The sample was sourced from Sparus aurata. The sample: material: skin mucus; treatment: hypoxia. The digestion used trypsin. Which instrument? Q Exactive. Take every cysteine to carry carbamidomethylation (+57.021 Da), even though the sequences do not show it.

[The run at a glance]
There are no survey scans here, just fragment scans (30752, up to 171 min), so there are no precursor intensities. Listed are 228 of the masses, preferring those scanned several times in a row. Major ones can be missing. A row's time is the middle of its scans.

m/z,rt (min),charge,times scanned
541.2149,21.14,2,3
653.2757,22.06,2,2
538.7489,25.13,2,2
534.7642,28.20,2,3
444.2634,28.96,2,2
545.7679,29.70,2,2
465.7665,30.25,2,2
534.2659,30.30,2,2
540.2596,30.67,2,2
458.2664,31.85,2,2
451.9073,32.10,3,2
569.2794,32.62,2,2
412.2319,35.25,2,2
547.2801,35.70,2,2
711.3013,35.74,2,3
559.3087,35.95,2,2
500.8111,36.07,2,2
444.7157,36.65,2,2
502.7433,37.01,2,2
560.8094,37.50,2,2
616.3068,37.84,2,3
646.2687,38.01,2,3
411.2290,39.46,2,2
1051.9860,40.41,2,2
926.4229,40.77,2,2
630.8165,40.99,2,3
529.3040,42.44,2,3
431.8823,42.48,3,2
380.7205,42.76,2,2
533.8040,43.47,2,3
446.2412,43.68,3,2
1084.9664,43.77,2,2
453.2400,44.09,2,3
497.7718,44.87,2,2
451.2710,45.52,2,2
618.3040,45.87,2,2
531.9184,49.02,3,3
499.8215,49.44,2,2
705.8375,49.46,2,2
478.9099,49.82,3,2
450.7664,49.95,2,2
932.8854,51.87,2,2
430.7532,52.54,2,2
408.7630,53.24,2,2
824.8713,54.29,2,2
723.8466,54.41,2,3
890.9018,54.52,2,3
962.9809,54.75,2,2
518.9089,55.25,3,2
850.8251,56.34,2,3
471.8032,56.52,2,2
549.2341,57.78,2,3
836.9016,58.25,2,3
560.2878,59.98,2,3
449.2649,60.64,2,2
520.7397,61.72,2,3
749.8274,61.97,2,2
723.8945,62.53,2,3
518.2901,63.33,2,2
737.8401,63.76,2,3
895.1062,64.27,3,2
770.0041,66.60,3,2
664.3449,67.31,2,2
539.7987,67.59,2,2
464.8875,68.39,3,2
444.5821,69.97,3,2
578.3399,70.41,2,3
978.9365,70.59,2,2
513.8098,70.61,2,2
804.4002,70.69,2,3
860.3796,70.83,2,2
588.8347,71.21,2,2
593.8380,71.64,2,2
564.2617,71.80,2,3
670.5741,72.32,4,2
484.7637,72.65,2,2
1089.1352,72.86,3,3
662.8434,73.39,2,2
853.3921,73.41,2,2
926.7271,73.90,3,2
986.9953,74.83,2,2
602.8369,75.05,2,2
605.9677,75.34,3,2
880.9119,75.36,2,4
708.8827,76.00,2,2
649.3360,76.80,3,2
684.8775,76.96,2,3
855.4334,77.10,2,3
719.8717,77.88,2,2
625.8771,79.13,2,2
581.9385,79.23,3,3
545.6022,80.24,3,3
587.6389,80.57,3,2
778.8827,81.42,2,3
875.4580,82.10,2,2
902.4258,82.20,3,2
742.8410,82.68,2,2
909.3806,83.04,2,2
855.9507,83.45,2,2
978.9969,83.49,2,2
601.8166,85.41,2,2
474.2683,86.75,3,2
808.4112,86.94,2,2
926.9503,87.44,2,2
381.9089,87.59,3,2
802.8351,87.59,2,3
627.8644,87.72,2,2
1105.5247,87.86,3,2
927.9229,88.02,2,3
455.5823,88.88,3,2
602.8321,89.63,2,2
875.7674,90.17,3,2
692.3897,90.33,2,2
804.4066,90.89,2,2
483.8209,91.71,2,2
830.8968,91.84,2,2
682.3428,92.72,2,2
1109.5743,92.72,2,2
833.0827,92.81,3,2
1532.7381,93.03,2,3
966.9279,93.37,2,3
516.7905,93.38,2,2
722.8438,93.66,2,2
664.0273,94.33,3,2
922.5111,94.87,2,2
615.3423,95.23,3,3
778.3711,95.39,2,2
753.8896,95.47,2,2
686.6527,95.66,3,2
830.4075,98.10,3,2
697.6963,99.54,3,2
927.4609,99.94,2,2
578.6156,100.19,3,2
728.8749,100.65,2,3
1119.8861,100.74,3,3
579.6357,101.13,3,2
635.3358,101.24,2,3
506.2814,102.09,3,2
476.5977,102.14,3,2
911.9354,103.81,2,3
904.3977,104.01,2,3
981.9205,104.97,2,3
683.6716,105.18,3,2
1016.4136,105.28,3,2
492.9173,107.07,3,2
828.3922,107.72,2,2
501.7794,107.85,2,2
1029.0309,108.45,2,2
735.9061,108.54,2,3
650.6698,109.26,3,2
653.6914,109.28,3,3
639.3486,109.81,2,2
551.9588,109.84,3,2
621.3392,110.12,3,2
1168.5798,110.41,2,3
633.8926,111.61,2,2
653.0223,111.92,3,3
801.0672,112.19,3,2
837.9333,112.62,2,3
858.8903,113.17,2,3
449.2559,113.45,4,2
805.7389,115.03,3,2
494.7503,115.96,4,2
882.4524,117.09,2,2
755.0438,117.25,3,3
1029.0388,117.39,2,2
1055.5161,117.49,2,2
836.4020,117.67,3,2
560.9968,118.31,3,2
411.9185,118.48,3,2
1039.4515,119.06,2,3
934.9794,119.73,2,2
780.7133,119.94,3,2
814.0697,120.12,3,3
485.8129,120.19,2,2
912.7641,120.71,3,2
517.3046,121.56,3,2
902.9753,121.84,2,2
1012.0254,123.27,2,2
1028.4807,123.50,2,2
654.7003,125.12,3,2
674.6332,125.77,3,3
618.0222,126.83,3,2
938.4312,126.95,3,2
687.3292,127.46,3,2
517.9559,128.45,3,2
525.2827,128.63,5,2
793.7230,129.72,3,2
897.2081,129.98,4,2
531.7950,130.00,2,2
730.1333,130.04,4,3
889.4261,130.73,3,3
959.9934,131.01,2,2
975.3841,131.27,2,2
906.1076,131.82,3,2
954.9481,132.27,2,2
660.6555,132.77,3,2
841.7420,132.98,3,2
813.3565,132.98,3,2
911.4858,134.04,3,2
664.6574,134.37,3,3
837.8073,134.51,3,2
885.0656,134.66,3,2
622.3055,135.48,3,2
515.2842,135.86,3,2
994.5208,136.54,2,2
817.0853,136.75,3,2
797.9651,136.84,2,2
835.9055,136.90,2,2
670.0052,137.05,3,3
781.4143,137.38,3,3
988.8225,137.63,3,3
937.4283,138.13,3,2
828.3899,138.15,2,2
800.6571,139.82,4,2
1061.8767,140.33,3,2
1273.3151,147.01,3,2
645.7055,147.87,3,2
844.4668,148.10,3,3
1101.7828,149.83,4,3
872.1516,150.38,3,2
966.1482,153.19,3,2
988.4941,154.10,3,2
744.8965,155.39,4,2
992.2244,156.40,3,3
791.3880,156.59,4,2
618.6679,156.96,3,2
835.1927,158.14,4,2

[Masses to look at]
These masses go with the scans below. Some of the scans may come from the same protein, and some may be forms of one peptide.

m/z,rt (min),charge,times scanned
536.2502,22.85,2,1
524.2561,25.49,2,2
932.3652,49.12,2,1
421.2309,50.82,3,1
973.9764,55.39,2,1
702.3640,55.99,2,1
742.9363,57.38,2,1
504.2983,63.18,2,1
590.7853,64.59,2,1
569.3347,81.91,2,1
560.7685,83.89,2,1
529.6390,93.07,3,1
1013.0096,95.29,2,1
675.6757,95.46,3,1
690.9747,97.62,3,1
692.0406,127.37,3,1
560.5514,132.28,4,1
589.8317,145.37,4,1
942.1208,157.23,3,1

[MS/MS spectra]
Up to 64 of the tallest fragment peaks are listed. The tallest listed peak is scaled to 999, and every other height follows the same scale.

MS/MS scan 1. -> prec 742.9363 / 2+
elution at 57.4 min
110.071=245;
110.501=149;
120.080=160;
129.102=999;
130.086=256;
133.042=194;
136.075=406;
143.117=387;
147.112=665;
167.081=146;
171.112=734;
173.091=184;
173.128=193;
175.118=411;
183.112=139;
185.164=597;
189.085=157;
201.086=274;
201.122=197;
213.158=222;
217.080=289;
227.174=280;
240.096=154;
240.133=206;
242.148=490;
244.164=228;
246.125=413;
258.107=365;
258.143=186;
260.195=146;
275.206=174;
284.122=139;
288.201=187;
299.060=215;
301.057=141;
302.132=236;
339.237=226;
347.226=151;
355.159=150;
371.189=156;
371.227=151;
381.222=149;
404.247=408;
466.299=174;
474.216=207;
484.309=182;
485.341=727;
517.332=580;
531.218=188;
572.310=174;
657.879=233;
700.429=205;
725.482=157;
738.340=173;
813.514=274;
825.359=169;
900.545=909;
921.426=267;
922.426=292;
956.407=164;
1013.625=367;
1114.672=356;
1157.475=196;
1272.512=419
Annotation:
| m/z | ion |
|---|---|
| 147.112 | y1 +K |
| 275.206 | y2 +K |
| 485.341 | y4 +PL |
| 700.429 | y6 +SQ |
| 813.514 | y7 +L |
| 900.545 | y8 +S |
| 1013.625 | y9 +L |
| 1114.672 | y10 +T |
| 657.879 | y12^2 +AE |
| 171.112 | b2 +VA |
| 242.148 | b3 +A |
| 371.189 | b4 +E |
| 129.102 | y1-H2O |
| 130.086 | y1-NH3 |
| 143.117 | a2 |
| 284.122 | internal AET-H2O |
| 302.132 | internal AET |
| 339.237 | internal PLK |
Putative peptide: VAAETLSLSQPLKK [confident]

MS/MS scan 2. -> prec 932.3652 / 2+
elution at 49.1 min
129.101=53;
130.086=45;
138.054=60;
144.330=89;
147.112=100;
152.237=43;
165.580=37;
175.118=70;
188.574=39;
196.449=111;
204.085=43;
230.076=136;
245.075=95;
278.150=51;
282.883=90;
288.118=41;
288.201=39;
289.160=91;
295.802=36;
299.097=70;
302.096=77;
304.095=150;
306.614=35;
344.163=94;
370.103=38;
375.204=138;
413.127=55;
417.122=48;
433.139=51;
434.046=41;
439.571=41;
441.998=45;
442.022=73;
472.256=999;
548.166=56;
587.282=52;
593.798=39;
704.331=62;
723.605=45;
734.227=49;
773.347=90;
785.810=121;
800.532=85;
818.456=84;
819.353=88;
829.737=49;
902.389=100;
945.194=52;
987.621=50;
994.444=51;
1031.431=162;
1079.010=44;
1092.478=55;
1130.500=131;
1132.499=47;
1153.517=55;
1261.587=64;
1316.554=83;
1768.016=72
Annotation:
| m/z | ion |
|---|---|
| 147.112 | y1 +K |
| 278.150 | y2 +M |
| 375.204 | y3 +P |
| 472.256 | y4 +P |
| 587.282 | y5 +D |
| 773.347 | y7 +GE |
| 902.389 | y8 +E |
| 1031.431 | y9 +E |
| 1130.500 | y10 +V |
| 1316.554 | y12 +GE |
| 304.095 | b3 +MGD |
| 433.139 | b4 +E |
| 548.166 | b5 +D |
| 734.227 | b7 +GE |
| 129.101 | y1-H2O |
| 130.086 | y1-NH3 |
| 245.075 | internal DE |
| 302.096 | internal GDE |
| 417.122 | internal GDED |
Putative peptide: MGDEDGEVEEGEDPPMK [confident]

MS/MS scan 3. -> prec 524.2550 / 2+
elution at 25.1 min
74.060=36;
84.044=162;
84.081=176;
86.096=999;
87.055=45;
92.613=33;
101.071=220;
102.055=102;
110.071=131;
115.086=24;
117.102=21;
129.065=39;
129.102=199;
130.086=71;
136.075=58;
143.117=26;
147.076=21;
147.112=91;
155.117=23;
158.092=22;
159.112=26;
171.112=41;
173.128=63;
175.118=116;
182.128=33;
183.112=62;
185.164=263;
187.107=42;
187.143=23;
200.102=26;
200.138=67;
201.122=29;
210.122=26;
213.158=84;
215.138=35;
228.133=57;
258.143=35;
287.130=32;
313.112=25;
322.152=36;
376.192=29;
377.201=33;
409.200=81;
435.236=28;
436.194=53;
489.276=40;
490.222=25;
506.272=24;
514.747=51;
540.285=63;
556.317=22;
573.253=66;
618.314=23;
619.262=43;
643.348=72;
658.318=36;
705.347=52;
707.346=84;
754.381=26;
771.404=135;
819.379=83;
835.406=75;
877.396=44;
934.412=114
Annotation:
| m/z | ion |
|---|---|
| 175.118 | y1 +R |
| 376.192 | y3 +SN |
| 489.276 | y4 +L |
| 618.314 | y5 +E |
| 705.347 | y6 +S |
| 877.396 | y8 +GD |
| 934.412 | y9 +G |
| 171.112 | b2 +IG |
| 228.133 | b3 +G |
| 158.092 | y1-NH3 |
| 210.122 | b3-H2O |
| 143.117 | a2 |
| 200.138 | a3 |
| 84.044 | imm(E-H2O) |
| 86.096 | imm(L/I) |
| 87.055 | imm(N) |
| 102.055 | imm(E) |
Putative peptide: IGGDSELSNR [confident]
Likely interfering peptide: IVQSNAIM(+15.99)R/2 at m/z 524.28, with b2 213.158, y2 322.152, y3 435.236, y4 506.272, y6 707.346, y7 835.406

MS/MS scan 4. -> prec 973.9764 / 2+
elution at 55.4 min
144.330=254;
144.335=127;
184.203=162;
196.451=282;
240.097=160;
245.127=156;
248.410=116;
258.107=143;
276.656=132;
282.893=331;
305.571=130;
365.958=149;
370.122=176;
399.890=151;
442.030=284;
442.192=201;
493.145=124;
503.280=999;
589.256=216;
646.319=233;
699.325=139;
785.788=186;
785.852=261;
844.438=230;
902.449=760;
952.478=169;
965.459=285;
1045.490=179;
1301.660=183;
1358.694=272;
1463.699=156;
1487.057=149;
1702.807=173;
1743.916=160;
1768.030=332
Annotation:
| m/z | ion |
|---|---|
| 503.280 | y5 |
| 902.449 | y9 |
| 1301.660 | y13 |
| 1358.694 | y14 +G |
| 1702.807 | y17 +TQD |
| 245.127 | b2 +FP |
| 589.256 | b5 +TQD |
| 1045.490 | b10 |
| 965.459 | prec-NH3^2 |
| 442.192 | internal PTQD |
Putative peptide: FPTQDGSLQAPSSQPASTK [probable]

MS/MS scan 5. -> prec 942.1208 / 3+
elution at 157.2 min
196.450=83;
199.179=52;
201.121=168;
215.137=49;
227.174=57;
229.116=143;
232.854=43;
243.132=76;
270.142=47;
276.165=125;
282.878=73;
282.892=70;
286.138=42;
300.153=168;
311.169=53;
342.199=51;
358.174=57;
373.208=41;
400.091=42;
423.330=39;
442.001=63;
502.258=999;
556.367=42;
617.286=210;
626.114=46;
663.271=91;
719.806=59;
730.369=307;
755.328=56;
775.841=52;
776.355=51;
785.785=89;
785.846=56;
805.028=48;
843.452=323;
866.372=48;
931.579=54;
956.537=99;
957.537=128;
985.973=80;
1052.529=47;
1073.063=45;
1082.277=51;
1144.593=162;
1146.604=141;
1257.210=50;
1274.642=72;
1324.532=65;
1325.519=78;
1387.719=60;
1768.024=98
Annotation:
| m/z | ion |
|---|---|
| 276.165 | y2 +TR |
| 502.258 | y4 +PE |
| 617.286 | y5 +D |
| 730.369 | y6 +L |
| 843.452 | y7 +L |
| 956.537 | y8 +L |
| 1144.593 | y10 +GM |
| 229.116 | b2 +EV |
| 1324.532 | b12 |
| 358.174 | b3-H2O |
| 663.271 | b6-H2O |
| 201.121 | a2 |
| 199.179 | internal IL-CO |
| 215.137 | internal LE-CO |
| 227.174 | internal IL |
| 243.132 | internal LE |
| 286.138 | internal AVD |
| 300.153 | internal LEG |
| 342.199 | internal DIL |
| 957.537 | y8+i |
Putative peptide: EVFSSMEDNAVDILEGMLLLDPETR as its M+1 isotope [probable]

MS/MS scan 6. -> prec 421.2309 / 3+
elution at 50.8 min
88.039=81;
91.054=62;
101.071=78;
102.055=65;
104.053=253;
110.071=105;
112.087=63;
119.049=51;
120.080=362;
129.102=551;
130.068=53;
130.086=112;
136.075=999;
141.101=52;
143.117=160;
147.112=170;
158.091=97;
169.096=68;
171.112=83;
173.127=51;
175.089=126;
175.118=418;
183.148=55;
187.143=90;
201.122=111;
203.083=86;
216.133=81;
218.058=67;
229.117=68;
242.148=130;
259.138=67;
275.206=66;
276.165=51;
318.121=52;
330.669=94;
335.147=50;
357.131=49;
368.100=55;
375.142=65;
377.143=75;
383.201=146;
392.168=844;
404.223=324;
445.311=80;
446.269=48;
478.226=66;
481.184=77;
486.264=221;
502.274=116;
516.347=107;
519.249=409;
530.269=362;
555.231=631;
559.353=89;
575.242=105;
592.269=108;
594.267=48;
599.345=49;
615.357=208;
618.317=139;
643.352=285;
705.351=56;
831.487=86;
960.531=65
Annotation:
| m/z | ion |
|---|---|
| 147.112 | y1 +K |
| 275.206 | y2 +K |
| 445.311 | y4 +GL |
| 516.347 | y5 +A |
| 831.487 | y8 +SDI |
| 960.531 | y9 +E |
| 203.083 | b2 +MA |
| 129.102 | y1-H2O |
| 130.086 | y1-NH3 |
| 175.089 | a2 |
| 88.039 | imm(D) |
| 102.055 | imm(E) |
| 104.053 | imm(M) |
Putative peptide: MAVESDIAGLKK [probable]
Likely interfering peptide: RPEFIVDGATR/3 at m/z 420.89, with y1 175.118, y2 276.165, b3 383.201, y4 404.223, y5 519.249, b4 530.269, y6 618.317, b5 643.352

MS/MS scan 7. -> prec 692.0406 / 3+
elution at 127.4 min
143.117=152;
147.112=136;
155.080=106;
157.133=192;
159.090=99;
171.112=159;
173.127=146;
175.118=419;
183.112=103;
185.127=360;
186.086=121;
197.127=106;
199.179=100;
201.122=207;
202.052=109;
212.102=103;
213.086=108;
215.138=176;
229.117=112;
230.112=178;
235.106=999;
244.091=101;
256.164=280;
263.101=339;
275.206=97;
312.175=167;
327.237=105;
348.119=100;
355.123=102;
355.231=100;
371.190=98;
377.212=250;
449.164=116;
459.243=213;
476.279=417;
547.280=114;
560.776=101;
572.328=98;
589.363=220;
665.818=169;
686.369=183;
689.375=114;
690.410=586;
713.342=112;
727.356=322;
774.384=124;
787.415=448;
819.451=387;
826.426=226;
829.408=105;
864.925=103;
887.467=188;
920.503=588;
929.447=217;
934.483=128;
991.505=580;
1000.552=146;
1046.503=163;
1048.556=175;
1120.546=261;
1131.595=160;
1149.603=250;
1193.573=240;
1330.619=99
Annotation:
| m/z | ion |
|---|---|
| 175.118 | y1 +R |
| 377.212 | y3 +TT |
| 476.279 | y4 +V |
| 589.363 | y5 +L |
| 690.410 | y6 +T |
| 819.451 | y7 +E |
| 920.503 | y8 +T |
| 1048.556 | y9 +Q |
| 1149.603 | y10 +T |
| 185.127 | b2 +IA |
| 256.164 | b3 +A |
| 355.231 | b4 +V |
| 727.356 | b7 +EQD |
| 826.426 | b8 +V |
| 1131.595 | y10-H2O |
| 157.133 | a2 |
| 327.237 | a4 |
| 143.117 | internal AV-CO |
| 171.112 | internal AV |
| 173.127 | internal VT-CO |
| 183.112 | internal VT-H2O |
| 197.127 | internal TL-H2O |
| 201.122 | internal VT |
| 212.102 | internal TQ-H2O |
| 215.138 | internal TL |
| 229.117 | internal VE |
| 230.112 | internal TQ |
| 244.091 | internal QD |
| 371.190 | internal AAVE |
Putative peptide: IAAVEQDVVTQTETLVTTR [confident]

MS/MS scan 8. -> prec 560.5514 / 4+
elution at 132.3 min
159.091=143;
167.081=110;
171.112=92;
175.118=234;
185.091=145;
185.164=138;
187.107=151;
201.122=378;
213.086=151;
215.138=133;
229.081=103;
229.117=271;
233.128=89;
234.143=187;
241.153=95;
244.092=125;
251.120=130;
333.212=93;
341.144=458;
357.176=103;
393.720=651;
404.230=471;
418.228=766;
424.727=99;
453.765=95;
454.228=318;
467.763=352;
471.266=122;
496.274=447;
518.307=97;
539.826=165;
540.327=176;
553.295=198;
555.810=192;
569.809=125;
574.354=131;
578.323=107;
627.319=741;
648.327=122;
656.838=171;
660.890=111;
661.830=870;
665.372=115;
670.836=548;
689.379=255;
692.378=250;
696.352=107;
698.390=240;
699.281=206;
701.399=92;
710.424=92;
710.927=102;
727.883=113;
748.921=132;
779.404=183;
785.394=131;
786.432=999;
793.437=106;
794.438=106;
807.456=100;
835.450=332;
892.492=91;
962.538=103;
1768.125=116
Annotation:
| m/z | ion |
|---|---|
| 234.143 | y2 +SK |
| 333.212 | y3 +V |
| 574.354 | y5 +QL |
| 689.379 | y6 +D |
| 786.432 | y7 +P |
| 393.720 | y7^2 |
| 471.266 | b4 |
| 698.390 | b7 +LGG |
| 835.450 | b8 +H |
| 418.228 | b8^2 |
| 467.763 | b9^2 +V |
| 496.274 | b10^2 +G |
| 569.809 | b11^2 +F |
| 627.319 | b12^2 +D |
| 670.836 | b13^2 +S |
| 215.138 | y4-NH3^2 |
| 661.830 | b13-H2O^2 |
| 807.456 | a8 |
| 171.112 | internal LG |
| 185.091 | internal PD-CO |
| 187.107 | internal VS |
| 201.122 | internal LS |
| 213.086 | internal PD |
| 244.092 | internal DQ |
| 341.144 | internal PDQ |
| 357.176 | internal DQL |
| 454.228 | internal LPDQ |
| 553.295 | internal PDQLV |
Putative peptide: RNLSLGGHVGFDSLPDQLVSK [confident]

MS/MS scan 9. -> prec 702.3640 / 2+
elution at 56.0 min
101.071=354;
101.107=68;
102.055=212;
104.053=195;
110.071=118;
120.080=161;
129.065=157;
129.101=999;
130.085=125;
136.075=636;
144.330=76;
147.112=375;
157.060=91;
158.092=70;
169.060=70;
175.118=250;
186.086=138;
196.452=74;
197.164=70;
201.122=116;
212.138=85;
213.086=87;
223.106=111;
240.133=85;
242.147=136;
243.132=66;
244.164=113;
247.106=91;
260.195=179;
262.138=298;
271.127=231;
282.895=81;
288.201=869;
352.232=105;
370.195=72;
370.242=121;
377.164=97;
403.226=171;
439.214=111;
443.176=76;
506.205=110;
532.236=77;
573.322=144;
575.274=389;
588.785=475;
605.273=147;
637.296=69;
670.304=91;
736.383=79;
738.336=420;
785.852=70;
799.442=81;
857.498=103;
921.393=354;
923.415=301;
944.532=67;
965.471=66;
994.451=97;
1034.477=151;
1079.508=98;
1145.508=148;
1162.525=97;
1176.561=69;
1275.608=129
Annotation:
| m/z | ion |
|---|---|
| 147.112 | y1 +K |
| 262.138 | y2 +D |
| 377.164 | y3 +D |
| 506.205 | y4 +E |
| 605.273 | y5 +V |
| 921.393 | y8 +GCV |
| 1034.477 | y9 +I |
| 1162.525 | y10 +Q |
| 1275.608 | y11 +L |
| 370.242 | b3 +KLQ |
| 799.442 | b7 |
| 129.101 | y1-H2O |
| 130.085 | y1-NH3 |
| 1145.508 | y10-NH3 |
| 352.232 | b3-H2O |
| 101.107 | a1 |
| 101.071 | imm(Q) |
| 102.055 | imm(E) |
Putative peptide: KLQIGCVVEDDK [confident]

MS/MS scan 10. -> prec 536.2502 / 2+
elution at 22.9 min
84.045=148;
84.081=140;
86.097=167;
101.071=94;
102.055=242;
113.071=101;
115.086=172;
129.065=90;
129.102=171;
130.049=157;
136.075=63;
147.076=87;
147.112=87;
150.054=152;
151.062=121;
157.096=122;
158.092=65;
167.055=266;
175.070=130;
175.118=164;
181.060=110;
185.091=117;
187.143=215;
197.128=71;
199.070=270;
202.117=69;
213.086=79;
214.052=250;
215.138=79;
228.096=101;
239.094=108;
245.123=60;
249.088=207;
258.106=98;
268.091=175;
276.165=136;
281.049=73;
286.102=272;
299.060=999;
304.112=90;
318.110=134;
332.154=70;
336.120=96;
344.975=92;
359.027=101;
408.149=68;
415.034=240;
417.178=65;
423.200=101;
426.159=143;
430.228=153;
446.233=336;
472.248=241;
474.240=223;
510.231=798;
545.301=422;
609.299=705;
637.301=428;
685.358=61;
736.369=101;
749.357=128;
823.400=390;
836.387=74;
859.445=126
Annotation:
| m/z | ion |
|---|---|
| 175.118 | y1 +R |
| 474.240 | y6 |
| 637.301 | y7 +Y |
| 736.369 | y8 +V |
| 823.400 | y9 +S |
| 249.088 | b2 +TM(+15.99) |
| 336.120 | b3 +S |
| 158.092 | y1-NH3 |
| 185.091 | b2-CH4SO |
| 318.110 | b3-H2O |
| 417.178 | b4-H2O |
| 136.075 | imm(Y) |
Putative peptide: TM(+15.99)SVYGGAGGR [confident]

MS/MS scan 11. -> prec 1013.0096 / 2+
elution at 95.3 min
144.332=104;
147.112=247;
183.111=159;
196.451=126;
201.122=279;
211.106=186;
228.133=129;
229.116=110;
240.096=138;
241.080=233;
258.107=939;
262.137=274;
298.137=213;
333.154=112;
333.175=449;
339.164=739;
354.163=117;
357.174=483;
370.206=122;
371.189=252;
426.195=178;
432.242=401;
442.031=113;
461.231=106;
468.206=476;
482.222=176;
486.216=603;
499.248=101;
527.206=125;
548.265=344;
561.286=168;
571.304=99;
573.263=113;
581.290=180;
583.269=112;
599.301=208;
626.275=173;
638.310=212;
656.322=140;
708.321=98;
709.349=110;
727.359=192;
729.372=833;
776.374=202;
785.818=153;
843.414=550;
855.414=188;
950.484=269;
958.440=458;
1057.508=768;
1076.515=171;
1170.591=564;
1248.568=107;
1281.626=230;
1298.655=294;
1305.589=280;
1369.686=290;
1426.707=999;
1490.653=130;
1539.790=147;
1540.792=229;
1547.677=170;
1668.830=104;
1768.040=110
Annotation:
| m/z | ion |
|---|---|
| 147.112 | y1 +K |
| 262.137 | y2 +D |
| 333.175 | y3 +A |
| 432.242 | y4 +V |
| 561.286 | y5 +E |
| 729.372 | y7 +PA |
| 843.414 | y8 +N |
| 958.440 | y9 +D |
| 1057.508 | y10 +V |
| 1170.591 | y11 +I |
| 1298.655 | y12 +Q |
| 1369.686 | y13 +A |
| 1426.707 | y14 +G |
| 1539.790 | y15 +L |
| 1668.830 | y16 +E |
| 229.116 | b2 +EV |
| 357.174 | b3 +Q |
| 486.216 | b4 +E |
| 599.301 | b5 +L |
| 656.322 | b6 +G |
| 727.359 | b7 +A |
| 855.414 | b8 +Q |
| 1281.626 | y12-NH3 |
| 211.106 | b2-H2O |
| 339.164 | b3-H2O |
| 468.206 | b4-H2O |
| 581.290 | b5-H2O |
| 638.310 | b6-H2O |
| 709.349 | b7-H2O |
| 950.484 | b9-H2O |
| 201.122 | a2 |
| 571.304 | a5 |
| 228.133 | internal VQ |
| 240.096 | internal QE-H2O |
| 258.107 | internal QE |
| 298.137 | internal PAE |
| 370.206 | internal LGAQ |
| 371.189 | internal QEL |
| 426.195 | internal VDNP |
| 583.269 | internal PAEVAD |
| 1540.792 | y15+i |
Putative peptide: EVQELGAQIVDNPAEVADK [confident]

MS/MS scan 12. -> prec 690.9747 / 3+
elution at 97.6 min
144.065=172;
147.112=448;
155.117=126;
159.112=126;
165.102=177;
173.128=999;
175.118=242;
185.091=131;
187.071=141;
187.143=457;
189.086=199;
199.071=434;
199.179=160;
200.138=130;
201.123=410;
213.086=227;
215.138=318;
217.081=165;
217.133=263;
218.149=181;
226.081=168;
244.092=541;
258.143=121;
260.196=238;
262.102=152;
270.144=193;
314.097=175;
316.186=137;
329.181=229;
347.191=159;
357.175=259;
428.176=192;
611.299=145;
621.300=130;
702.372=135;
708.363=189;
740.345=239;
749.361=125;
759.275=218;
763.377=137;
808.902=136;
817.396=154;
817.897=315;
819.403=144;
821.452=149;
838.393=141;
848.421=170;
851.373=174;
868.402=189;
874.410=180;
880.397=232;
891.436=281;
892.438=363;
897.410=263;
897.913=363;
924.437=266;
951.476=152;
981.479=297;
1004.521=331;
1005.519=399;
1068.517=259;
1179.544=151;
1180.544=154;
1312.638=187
Annotation:
| m/z | ion |
|---|---|
| 147.112 | y1 +K |
| 218.149 | y2 +A |
| 347.191 | y3 +E |
| 611.299 | y5 +TY |
| 740.345 | y6 +E |
| 868.402 | y7 +Q |
| 981.479 | y8 +L |
| 1068.517 | y9 +S |
| 1312.638 | y11 +PF |
| 217.081 | b2 +DT |
| 759.275 | b7 |
| 200.138 | y2-H2O |
| 201.123 | y2-NH3 |
| 329.181 | y3-H2O |
| 851.373 | y7-NH3 |
| 199.071 | b2-H2O |
| 314.097 | b3-H2O |
| 189.086 | a2 |
| 428.176 | internal PDSQ |
Putative peptide: DTDPDSQPFSLQETYEAK [confident]

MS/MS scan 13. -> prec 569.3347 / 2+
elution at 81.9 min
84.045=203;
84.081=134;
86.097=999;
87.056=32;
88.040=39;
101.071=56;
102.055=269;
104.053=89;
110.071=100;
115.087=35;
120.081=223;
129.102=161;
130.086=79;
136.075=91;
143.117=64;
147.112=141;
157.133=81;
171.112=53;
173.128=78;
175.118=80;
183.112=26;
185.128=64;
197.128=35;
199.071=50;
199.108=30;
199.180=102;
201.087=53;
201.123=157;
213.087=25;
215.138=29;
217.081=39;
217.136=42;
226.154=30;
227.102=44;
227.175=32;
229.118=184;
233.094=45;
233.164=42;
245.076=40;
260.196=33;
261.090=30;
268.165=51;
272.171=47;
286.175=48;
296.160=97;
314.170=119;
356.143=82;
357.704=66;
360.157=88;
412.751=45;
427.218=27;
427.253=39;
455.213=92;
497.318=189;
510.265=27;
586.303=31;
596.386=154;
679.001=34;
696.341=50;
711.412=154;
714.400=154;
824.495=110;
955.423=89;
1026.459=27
Annotation:
| m/z | ion |
|---|---|
| 175.118 | y1 +R |
| 272.171 | y2 +P |
| 497.318 | y4 +PK |
| 596.386 | y5 +V |
| 711.412 | y6 +D |
| 824.495 | y7 +I |
| 412.751 | y7^2 |
| 201.087 | b2 +(+42.01)-AS |
| 314.170 | b3 +I |
| 427.253 | b4 +I |
| 296.160 | b3-H2O |
| 286.175 | a3 |
| 84.081 | imm(K-NH3) |
| 86.097 | imm(L/I) |
| 88.040 | imm(D) |
Putative peptide: (+42.01)-ASIIDVPKPR [confident]
Likely interfering peptide: LASGDWFTSR/2 at m/z 570.28, with b2 185.128, y4 510.265, y5 696.341, y8 955.423, y9 1026.459

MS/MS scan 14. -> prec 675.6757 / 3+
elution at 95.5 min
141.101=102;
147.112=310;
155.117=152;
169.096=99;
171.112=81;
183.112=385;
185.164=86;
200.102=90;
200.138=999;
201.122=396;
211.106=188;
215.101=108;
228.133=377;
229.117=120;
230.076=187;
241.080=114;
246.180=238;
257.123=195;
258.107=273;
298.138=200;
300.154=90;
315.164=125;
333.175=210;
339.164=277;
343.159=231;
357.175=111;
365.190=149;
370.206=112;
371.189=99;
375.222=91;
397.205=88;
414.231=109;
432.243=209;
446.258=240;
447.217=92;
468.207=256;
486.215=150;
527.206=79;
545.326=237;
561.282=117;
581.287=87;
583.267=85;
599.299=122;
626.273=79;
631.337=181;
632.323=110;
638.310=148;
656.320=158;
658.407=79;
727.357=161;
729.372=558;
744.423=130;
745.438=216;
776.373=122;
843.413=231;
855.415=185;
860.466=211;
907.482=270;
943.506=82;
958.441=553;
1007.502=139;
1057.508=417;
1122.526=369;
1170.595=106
The same neutral mass as scan 11, in a different charge state and at about the same time. The peaks in common include that scan's y3, y4, y5, y7, y8, y9, y10 and y11.
Annotation:
| m/z | ion |
|---|---|
| 147.112 | y1 +K |
| 333.175 | y3 +AD |
| 432.243 | y4 +V |
| 561.282 | y5 +E |
| 632.323 | y6 +A |
| 729.372 | y7 +P |
| 365.190 | y7^2 |
| 843.413 | y8 +N |
| 958.441 | y9 +D |
| 1057.508 | y10 +V |
| 1170.595 | y11 +I |
| 229.117 | b2 +EV |
| 357.175 | b3 +Q |
| 486.215 | b4 +E |
| 599.299 | b5 +L |
| 656.320 | b6 +G |
| 727.357 | b7 +A |
| 855.415 | b8 +Q |
| 315.164 | y3-H2O |
| 414.231 | y4-H2O |
| 211.106 | b2-H2O |
| 339.164 | b3-H2O |
| 468.207 | b4-H2O |
| 581.287 | b5-H2O |
| 638.310 | b6-H2O |
| 201.122 | a2 |
| 141.101 | internal PA-CO |
| 169.096 | internal PA |
| 171.112 | internal LG |
| 200.102 | internal AQ |
| 200.138 | internal VQ-CO |
| 215.101 | internal VD |
| 228.133 | internal VQ |
| 230.076 | internal DN |
| 257.123 | internal GAQ |
| 258.107 | internal QE |
| 298.138 | internal PAE |
| 300.154 | internal ELG |
| 370.206 | internal LGAQ |
| 371.189 | internal QEL |
| 397.205 | internal PAEV |
| 583.267 | internal PAEVAD |
Putative peptide: EVQELGAQIVDNPAEVADK [confident]

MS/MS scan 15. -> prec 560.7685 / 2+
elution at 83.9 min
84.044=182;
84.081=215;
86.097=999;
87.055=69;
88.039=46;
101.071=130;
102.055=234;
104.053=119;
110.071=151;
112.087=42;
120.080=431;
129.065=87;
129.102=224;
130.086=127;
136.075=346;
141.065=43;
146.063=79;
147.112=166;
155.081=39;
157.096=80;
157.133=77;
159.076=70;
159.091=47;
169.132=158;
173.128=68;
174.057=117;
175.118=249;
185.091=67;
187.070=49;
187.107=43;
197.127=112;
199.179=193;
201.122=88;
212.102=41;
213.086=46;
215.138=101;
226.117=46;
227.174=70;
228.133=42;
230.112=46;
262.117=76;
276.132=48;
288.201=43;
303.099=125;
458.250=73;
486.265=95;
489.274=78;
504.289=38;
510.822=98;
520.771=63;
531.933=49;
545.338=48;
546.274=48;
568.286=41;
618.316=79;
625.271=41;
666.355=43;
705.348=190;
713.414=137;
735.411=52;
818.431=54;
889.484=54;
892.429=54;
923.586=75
Annotation:
| m/z | ion |
|---|---|
| 175.118 | y1 +R |
| 489.274 | y4 +SVQ |
| 618.316 | y5 +E |
| 705.348 | y6 +S |
| 818.431 | y7 +L |
| 174.057 | b1 +(+42.01)-M |
| 303.099 | b2 +E |
| 146.063 | a1 |
| 84.044 | imm(E-H2O) |
| 86.097 | imm(L/I) |
| 101.071 | imm(Q) |
| 102.055 | imm(E) |
| 104.053 | imm(M) |
| 112.087 | imm(R-NH3) |
Putative peptide: (+42.01)-MELSESVQR [confident]

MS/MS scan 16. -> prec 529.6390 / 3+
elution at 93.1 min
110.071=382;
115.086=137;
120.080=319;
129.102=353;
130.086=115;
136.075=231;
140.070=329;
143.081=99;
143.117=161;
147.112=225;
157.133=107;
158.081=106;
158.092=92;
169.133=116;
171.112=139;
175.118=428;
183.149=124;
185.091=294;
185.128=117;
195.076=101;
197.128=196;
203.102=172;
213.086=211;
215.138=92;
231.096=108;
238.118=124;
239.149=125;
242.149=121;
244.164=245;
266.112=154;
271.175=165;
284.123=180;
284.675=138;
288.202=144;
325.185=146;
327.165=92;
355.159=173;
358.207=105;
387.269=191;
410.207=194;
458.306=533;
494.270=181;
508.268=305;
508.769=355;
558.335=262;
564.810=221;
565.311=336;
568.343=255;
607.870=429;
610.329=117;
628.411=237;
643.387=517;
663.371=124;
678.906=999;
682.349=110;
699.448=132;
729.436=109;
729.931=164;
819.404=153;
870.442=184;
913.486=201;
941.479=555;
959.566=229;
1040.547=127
Annotation:
| m/z | ion |
|---|---|
| 175.118 | y1 +R |
| 288.202 | y2 +L |
| 387.269 | y3 +V |
| 458.306 | y4 +A |
| 628.411 | y6 +VA |
| 699.448 | y7 +A |
| 959.566 | y9 +PY |
| 558.335 | y10^2 +R |
| 607.870 | y11^2 +V |
| 643.387 | y12^2 +A |
| 678.906 | y13^2 +A |
| 729.436 | y14^2 +T |
| 231.096 | b2 +ET |
| 158.092 | y1-NH3 |
| 271.175 | y2-NH3 |
| 213.086 | b2-H2O |
| 284.123 | b3-H2O |
| 355.159 | b4-H2O |
| 610.329 | b6-H2O |
| 870.442 | b8-H2O |
| 941.479 | b9-H2O |
| 1040.547 | b10-H2O |
| 203.102 | a2 |
| 115.086 | internal AA-CO |
| 143.081 | internal AA |
| 143.117 | internal AV-CO |
| 171.112 | internal AV |
| 242.149 | internal AAV |
| 136.075 | imm(Y) |
| 729.931 | y14^2+i |
Putative peptide: ETAAVRPYAVAAVLR [confident]

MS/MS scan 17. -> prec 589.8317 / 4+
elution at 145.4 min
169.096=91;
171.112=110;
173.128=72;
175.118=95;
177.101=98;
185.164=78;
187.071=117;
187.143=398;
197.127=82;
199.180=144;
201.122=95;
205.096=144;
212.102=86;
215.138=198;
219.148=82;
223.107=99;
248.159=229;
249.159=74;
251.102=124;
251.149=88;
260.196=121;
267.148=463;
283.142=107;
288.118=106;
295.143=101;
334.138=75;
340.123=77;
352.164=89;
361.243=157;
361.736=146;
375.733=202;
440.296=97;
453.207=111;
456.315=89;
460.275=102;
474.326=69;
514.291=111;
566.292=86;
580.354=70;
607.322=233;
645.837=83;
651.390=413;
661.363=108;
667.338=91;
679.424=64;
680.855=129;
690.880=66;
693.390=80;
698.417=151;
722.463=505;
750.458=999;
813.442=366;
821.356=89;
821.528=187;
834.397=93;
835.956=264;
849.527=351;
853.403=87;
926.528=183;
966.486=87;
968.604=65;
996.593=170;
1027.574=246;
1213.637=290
Annotation:
| m/z | ion |
|---|---|
| 248.159 | y2 +TK |
| 361.243 | y3 +L |
| 474.326 | y4 +I |
| 698.417 | y6 +SH |
| 813.442 | y7 +D |
| 926.528 | y8 +L |
| 1027.574 | y9 +T |
| 514.291 | y9^2 |
| 1213.637 | y11 +GE |
| 607.322 | y11^2 |
| 680.855 | y12^2 +F |
| 171.112 | b2 +GL |
| 440.296 | b4 +LR |
| 651.390 | b6 +PN |
| 750.458 | b7 +V |
| 375.733 | b7^2 |
| 849.527 | b8 +V |
| 996.593 | b9 +F |
| 456.315 | y4-H2O |
| 722.463 | a7 |
| 821.528 | a8 |
| 968.604 | a9 |
| 177.101 | internal FG-CO |
| 187.071 | internal GE |
| 187.143 | internal TL-CO |
| 197.127 | internal TL-H2O |
| 205.096 | internal FG |
| 212.102 | internal PN |
| 215.138 | internal TL |
| 251.149 | internal HI |
| 267.148 | internal FF-CO |
| 288.118 | internal GET |
| 295.143 | internal FF |
| 334.138 | internal FGE |
| 340.123 | internal DSH |
| 352.164 | internal FFG |
| 453.207 | internal LDSH |
Putative peptide: GLLRPNVVFFGETLDSHILTK [confident]

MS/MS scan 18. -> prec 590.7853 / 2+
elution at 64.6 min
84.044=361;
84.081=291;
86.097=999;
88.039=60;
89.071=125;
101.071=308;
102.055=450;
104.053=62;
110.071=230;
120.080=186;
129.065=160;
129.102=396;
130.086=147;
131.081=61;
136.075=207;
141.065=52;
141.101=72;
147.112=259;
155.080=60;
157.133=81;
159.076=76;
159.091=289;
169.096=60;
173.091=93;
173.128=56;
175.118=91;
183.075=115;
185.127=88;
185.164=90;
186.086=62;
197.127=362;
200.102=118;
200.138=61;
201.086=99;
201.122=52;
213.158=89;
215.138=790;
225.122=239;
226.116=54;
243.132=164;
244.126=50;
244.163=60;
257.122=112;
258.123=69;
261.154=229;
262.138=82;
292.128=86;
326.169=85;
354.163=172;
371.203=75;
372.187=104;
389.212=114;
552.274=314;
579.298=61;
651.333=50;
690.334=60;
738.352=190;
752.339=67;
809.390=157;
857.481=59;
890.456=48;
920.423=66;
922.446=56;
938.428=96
Annotation:
| m/z | ion |
|---|---|
| 147.112 | y1 +K |
| 261.154 | y2 +N |
| 389.212 | y3 +Q |
| 552.274 | y4 +Y |
| 738.352 | y5 +W |
| 809.390 | y6 +A |
| 938.428 | y7 +E |
| 243.132 | b2 +EL |
| 129.102 | y1-H2O |
| 130.086 | y1-NH3 |
| 244.126 | y2-NH3 |
| 371.203 | y3-H2O |
| 372.187 | y3-NH3 |
| 225.122 | b2-H2O |
| 354.163 | b3-H2O |
| 102.055 | a1 |
| 215.138 | a2 |
| 173.091 | internal EA-CO |
| 183.075 | internal EA-H2O |
| 201.086 | internal EA |
| 258.123 | internal AW |
| 292.128 | internal YQ |
| 84.044 | imm(E-H2O) |
| 84.081 | imm(K-NH3) |
| 86.097 | imm(L/I) |
| 101.071 | imm(Q) |
| 136.075 | imm(Y) |
| 159.091 | imm(W) |
Putative peptide: ELEAWYQNK [confident]

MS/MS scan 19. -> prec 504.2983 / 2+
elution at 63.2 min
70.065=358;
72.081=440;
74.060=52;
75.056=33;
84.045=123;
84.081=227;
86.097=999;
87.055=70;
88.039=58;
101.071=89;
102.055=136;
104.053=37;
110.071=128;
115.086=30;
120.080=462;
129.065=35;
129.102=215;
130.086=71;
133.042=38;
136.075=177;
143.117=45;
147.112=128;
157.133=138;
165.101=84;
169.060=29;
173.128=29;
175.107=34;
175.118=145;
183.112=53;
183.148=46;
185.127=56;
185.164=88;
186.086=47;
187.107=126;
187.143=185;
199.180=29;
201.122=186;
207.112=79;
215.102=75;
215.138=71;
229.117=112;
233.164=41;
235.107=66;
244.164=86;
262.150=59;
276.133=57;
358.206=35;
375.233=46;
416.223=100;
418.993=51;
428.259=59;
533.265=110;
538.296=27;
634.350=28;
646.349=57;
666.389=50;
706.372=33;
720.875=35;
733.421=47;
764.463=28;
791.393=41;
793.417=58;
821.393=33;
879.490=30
Annotation:
| m/z | ion |
|---|---|
| 175.118 | y1 +R |
| 375.233 | y3 +SI |
| 538.296 | y4 +Y |
| 764.463 | y6 +LL |
| 879.490 | y7 +D |
| 358.206 | y3-NH3 |
| 634.350 | y5-NH3 |
| 84.081 | imm(K-NH3) |
| 86.097 | imm(L/I) |
| 88.039 | imm(D) |
| 136.075 | imm(Y) |
Putative peptide: KDLLYSIR [confident]

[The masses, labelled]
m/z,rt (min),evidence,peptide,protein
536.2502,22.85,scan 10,TM(+15.99)SVYGGAGGR,krt98 (or a close relative)
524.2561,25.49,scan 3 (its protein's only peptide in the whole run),IGGDSELSNR,PFKFB2 (rests on one peptide)
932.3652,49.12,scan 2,MGDEDGEVEEGEDPPMK,SPAG9
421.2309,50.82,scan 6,MAVESDIAGLKK,krt98 (or a close relative)
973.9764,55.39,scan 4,FPTQDGSLQAPSSQPASTK,FARSB
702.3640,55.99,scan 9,KLQIGCVVEDDK,FARSB
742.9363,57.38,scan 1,VAAETLSLSQPLKK,SEPTIN8
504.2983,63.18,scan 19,KDLLYSIR,RPL35
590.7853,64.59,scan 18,ELEAWYQNK,krt98 (or a close relative)
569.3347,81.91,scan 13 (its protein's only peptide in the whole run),(+42.01)-ASIIDVPKPR,RPA3 (rests on one peptide)
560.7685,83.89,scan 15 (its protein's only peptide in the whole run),(+42.01)-MELSESVQR,COMMD3 (rests on one peptide)
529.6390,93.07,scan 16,ETAAVRPYAVAAVLR,FARSB
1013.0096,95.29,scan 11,EVQELGAQIVDNPAEVADK,HIBADH
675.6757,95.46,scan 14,EVQELGAQIVDNPAEVADK,HIBADH
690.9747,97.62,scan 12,DTDPDSQPFSLQETYEAK,SEPTIN8
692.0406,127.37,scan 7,IAAVEQDVVTQTETLVTTR,krt98 (or a close relative)
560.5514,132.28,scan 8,RNLSLGGHVGFDSLPDQLVSK,SEPTIN8
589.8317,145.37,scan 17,GLLRPNVVFFGETLDSHILTK,sirt5b
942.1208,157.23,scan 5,EVFSSMEDNAVDILEGMLLLDPETR as its M+1 isotope,mitogen-activated protein kinase (A0A671U8S3)

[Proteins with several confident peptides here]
- Scans 1, 8 and 12: 3 peptides of Septin (SEPTIN8, A0A671YAC4). These scans cover residues 17-37, 312-329 and 404-417 of its 478 residues.
- Scans 4, 9 and 16: 3 peptides of Elongation factor 1-beta (FARSB, A0A671XBF5). These scans cover residues 114-128, 611-629 and 810-821 of its 849 residues.
- Scans 6, 7, 10 and 18: 4 peptides of Keratin 98 (krt98, A0A671TV51). These scans cover residues 12-22, 151-162 and 240-267 of its 432 residues.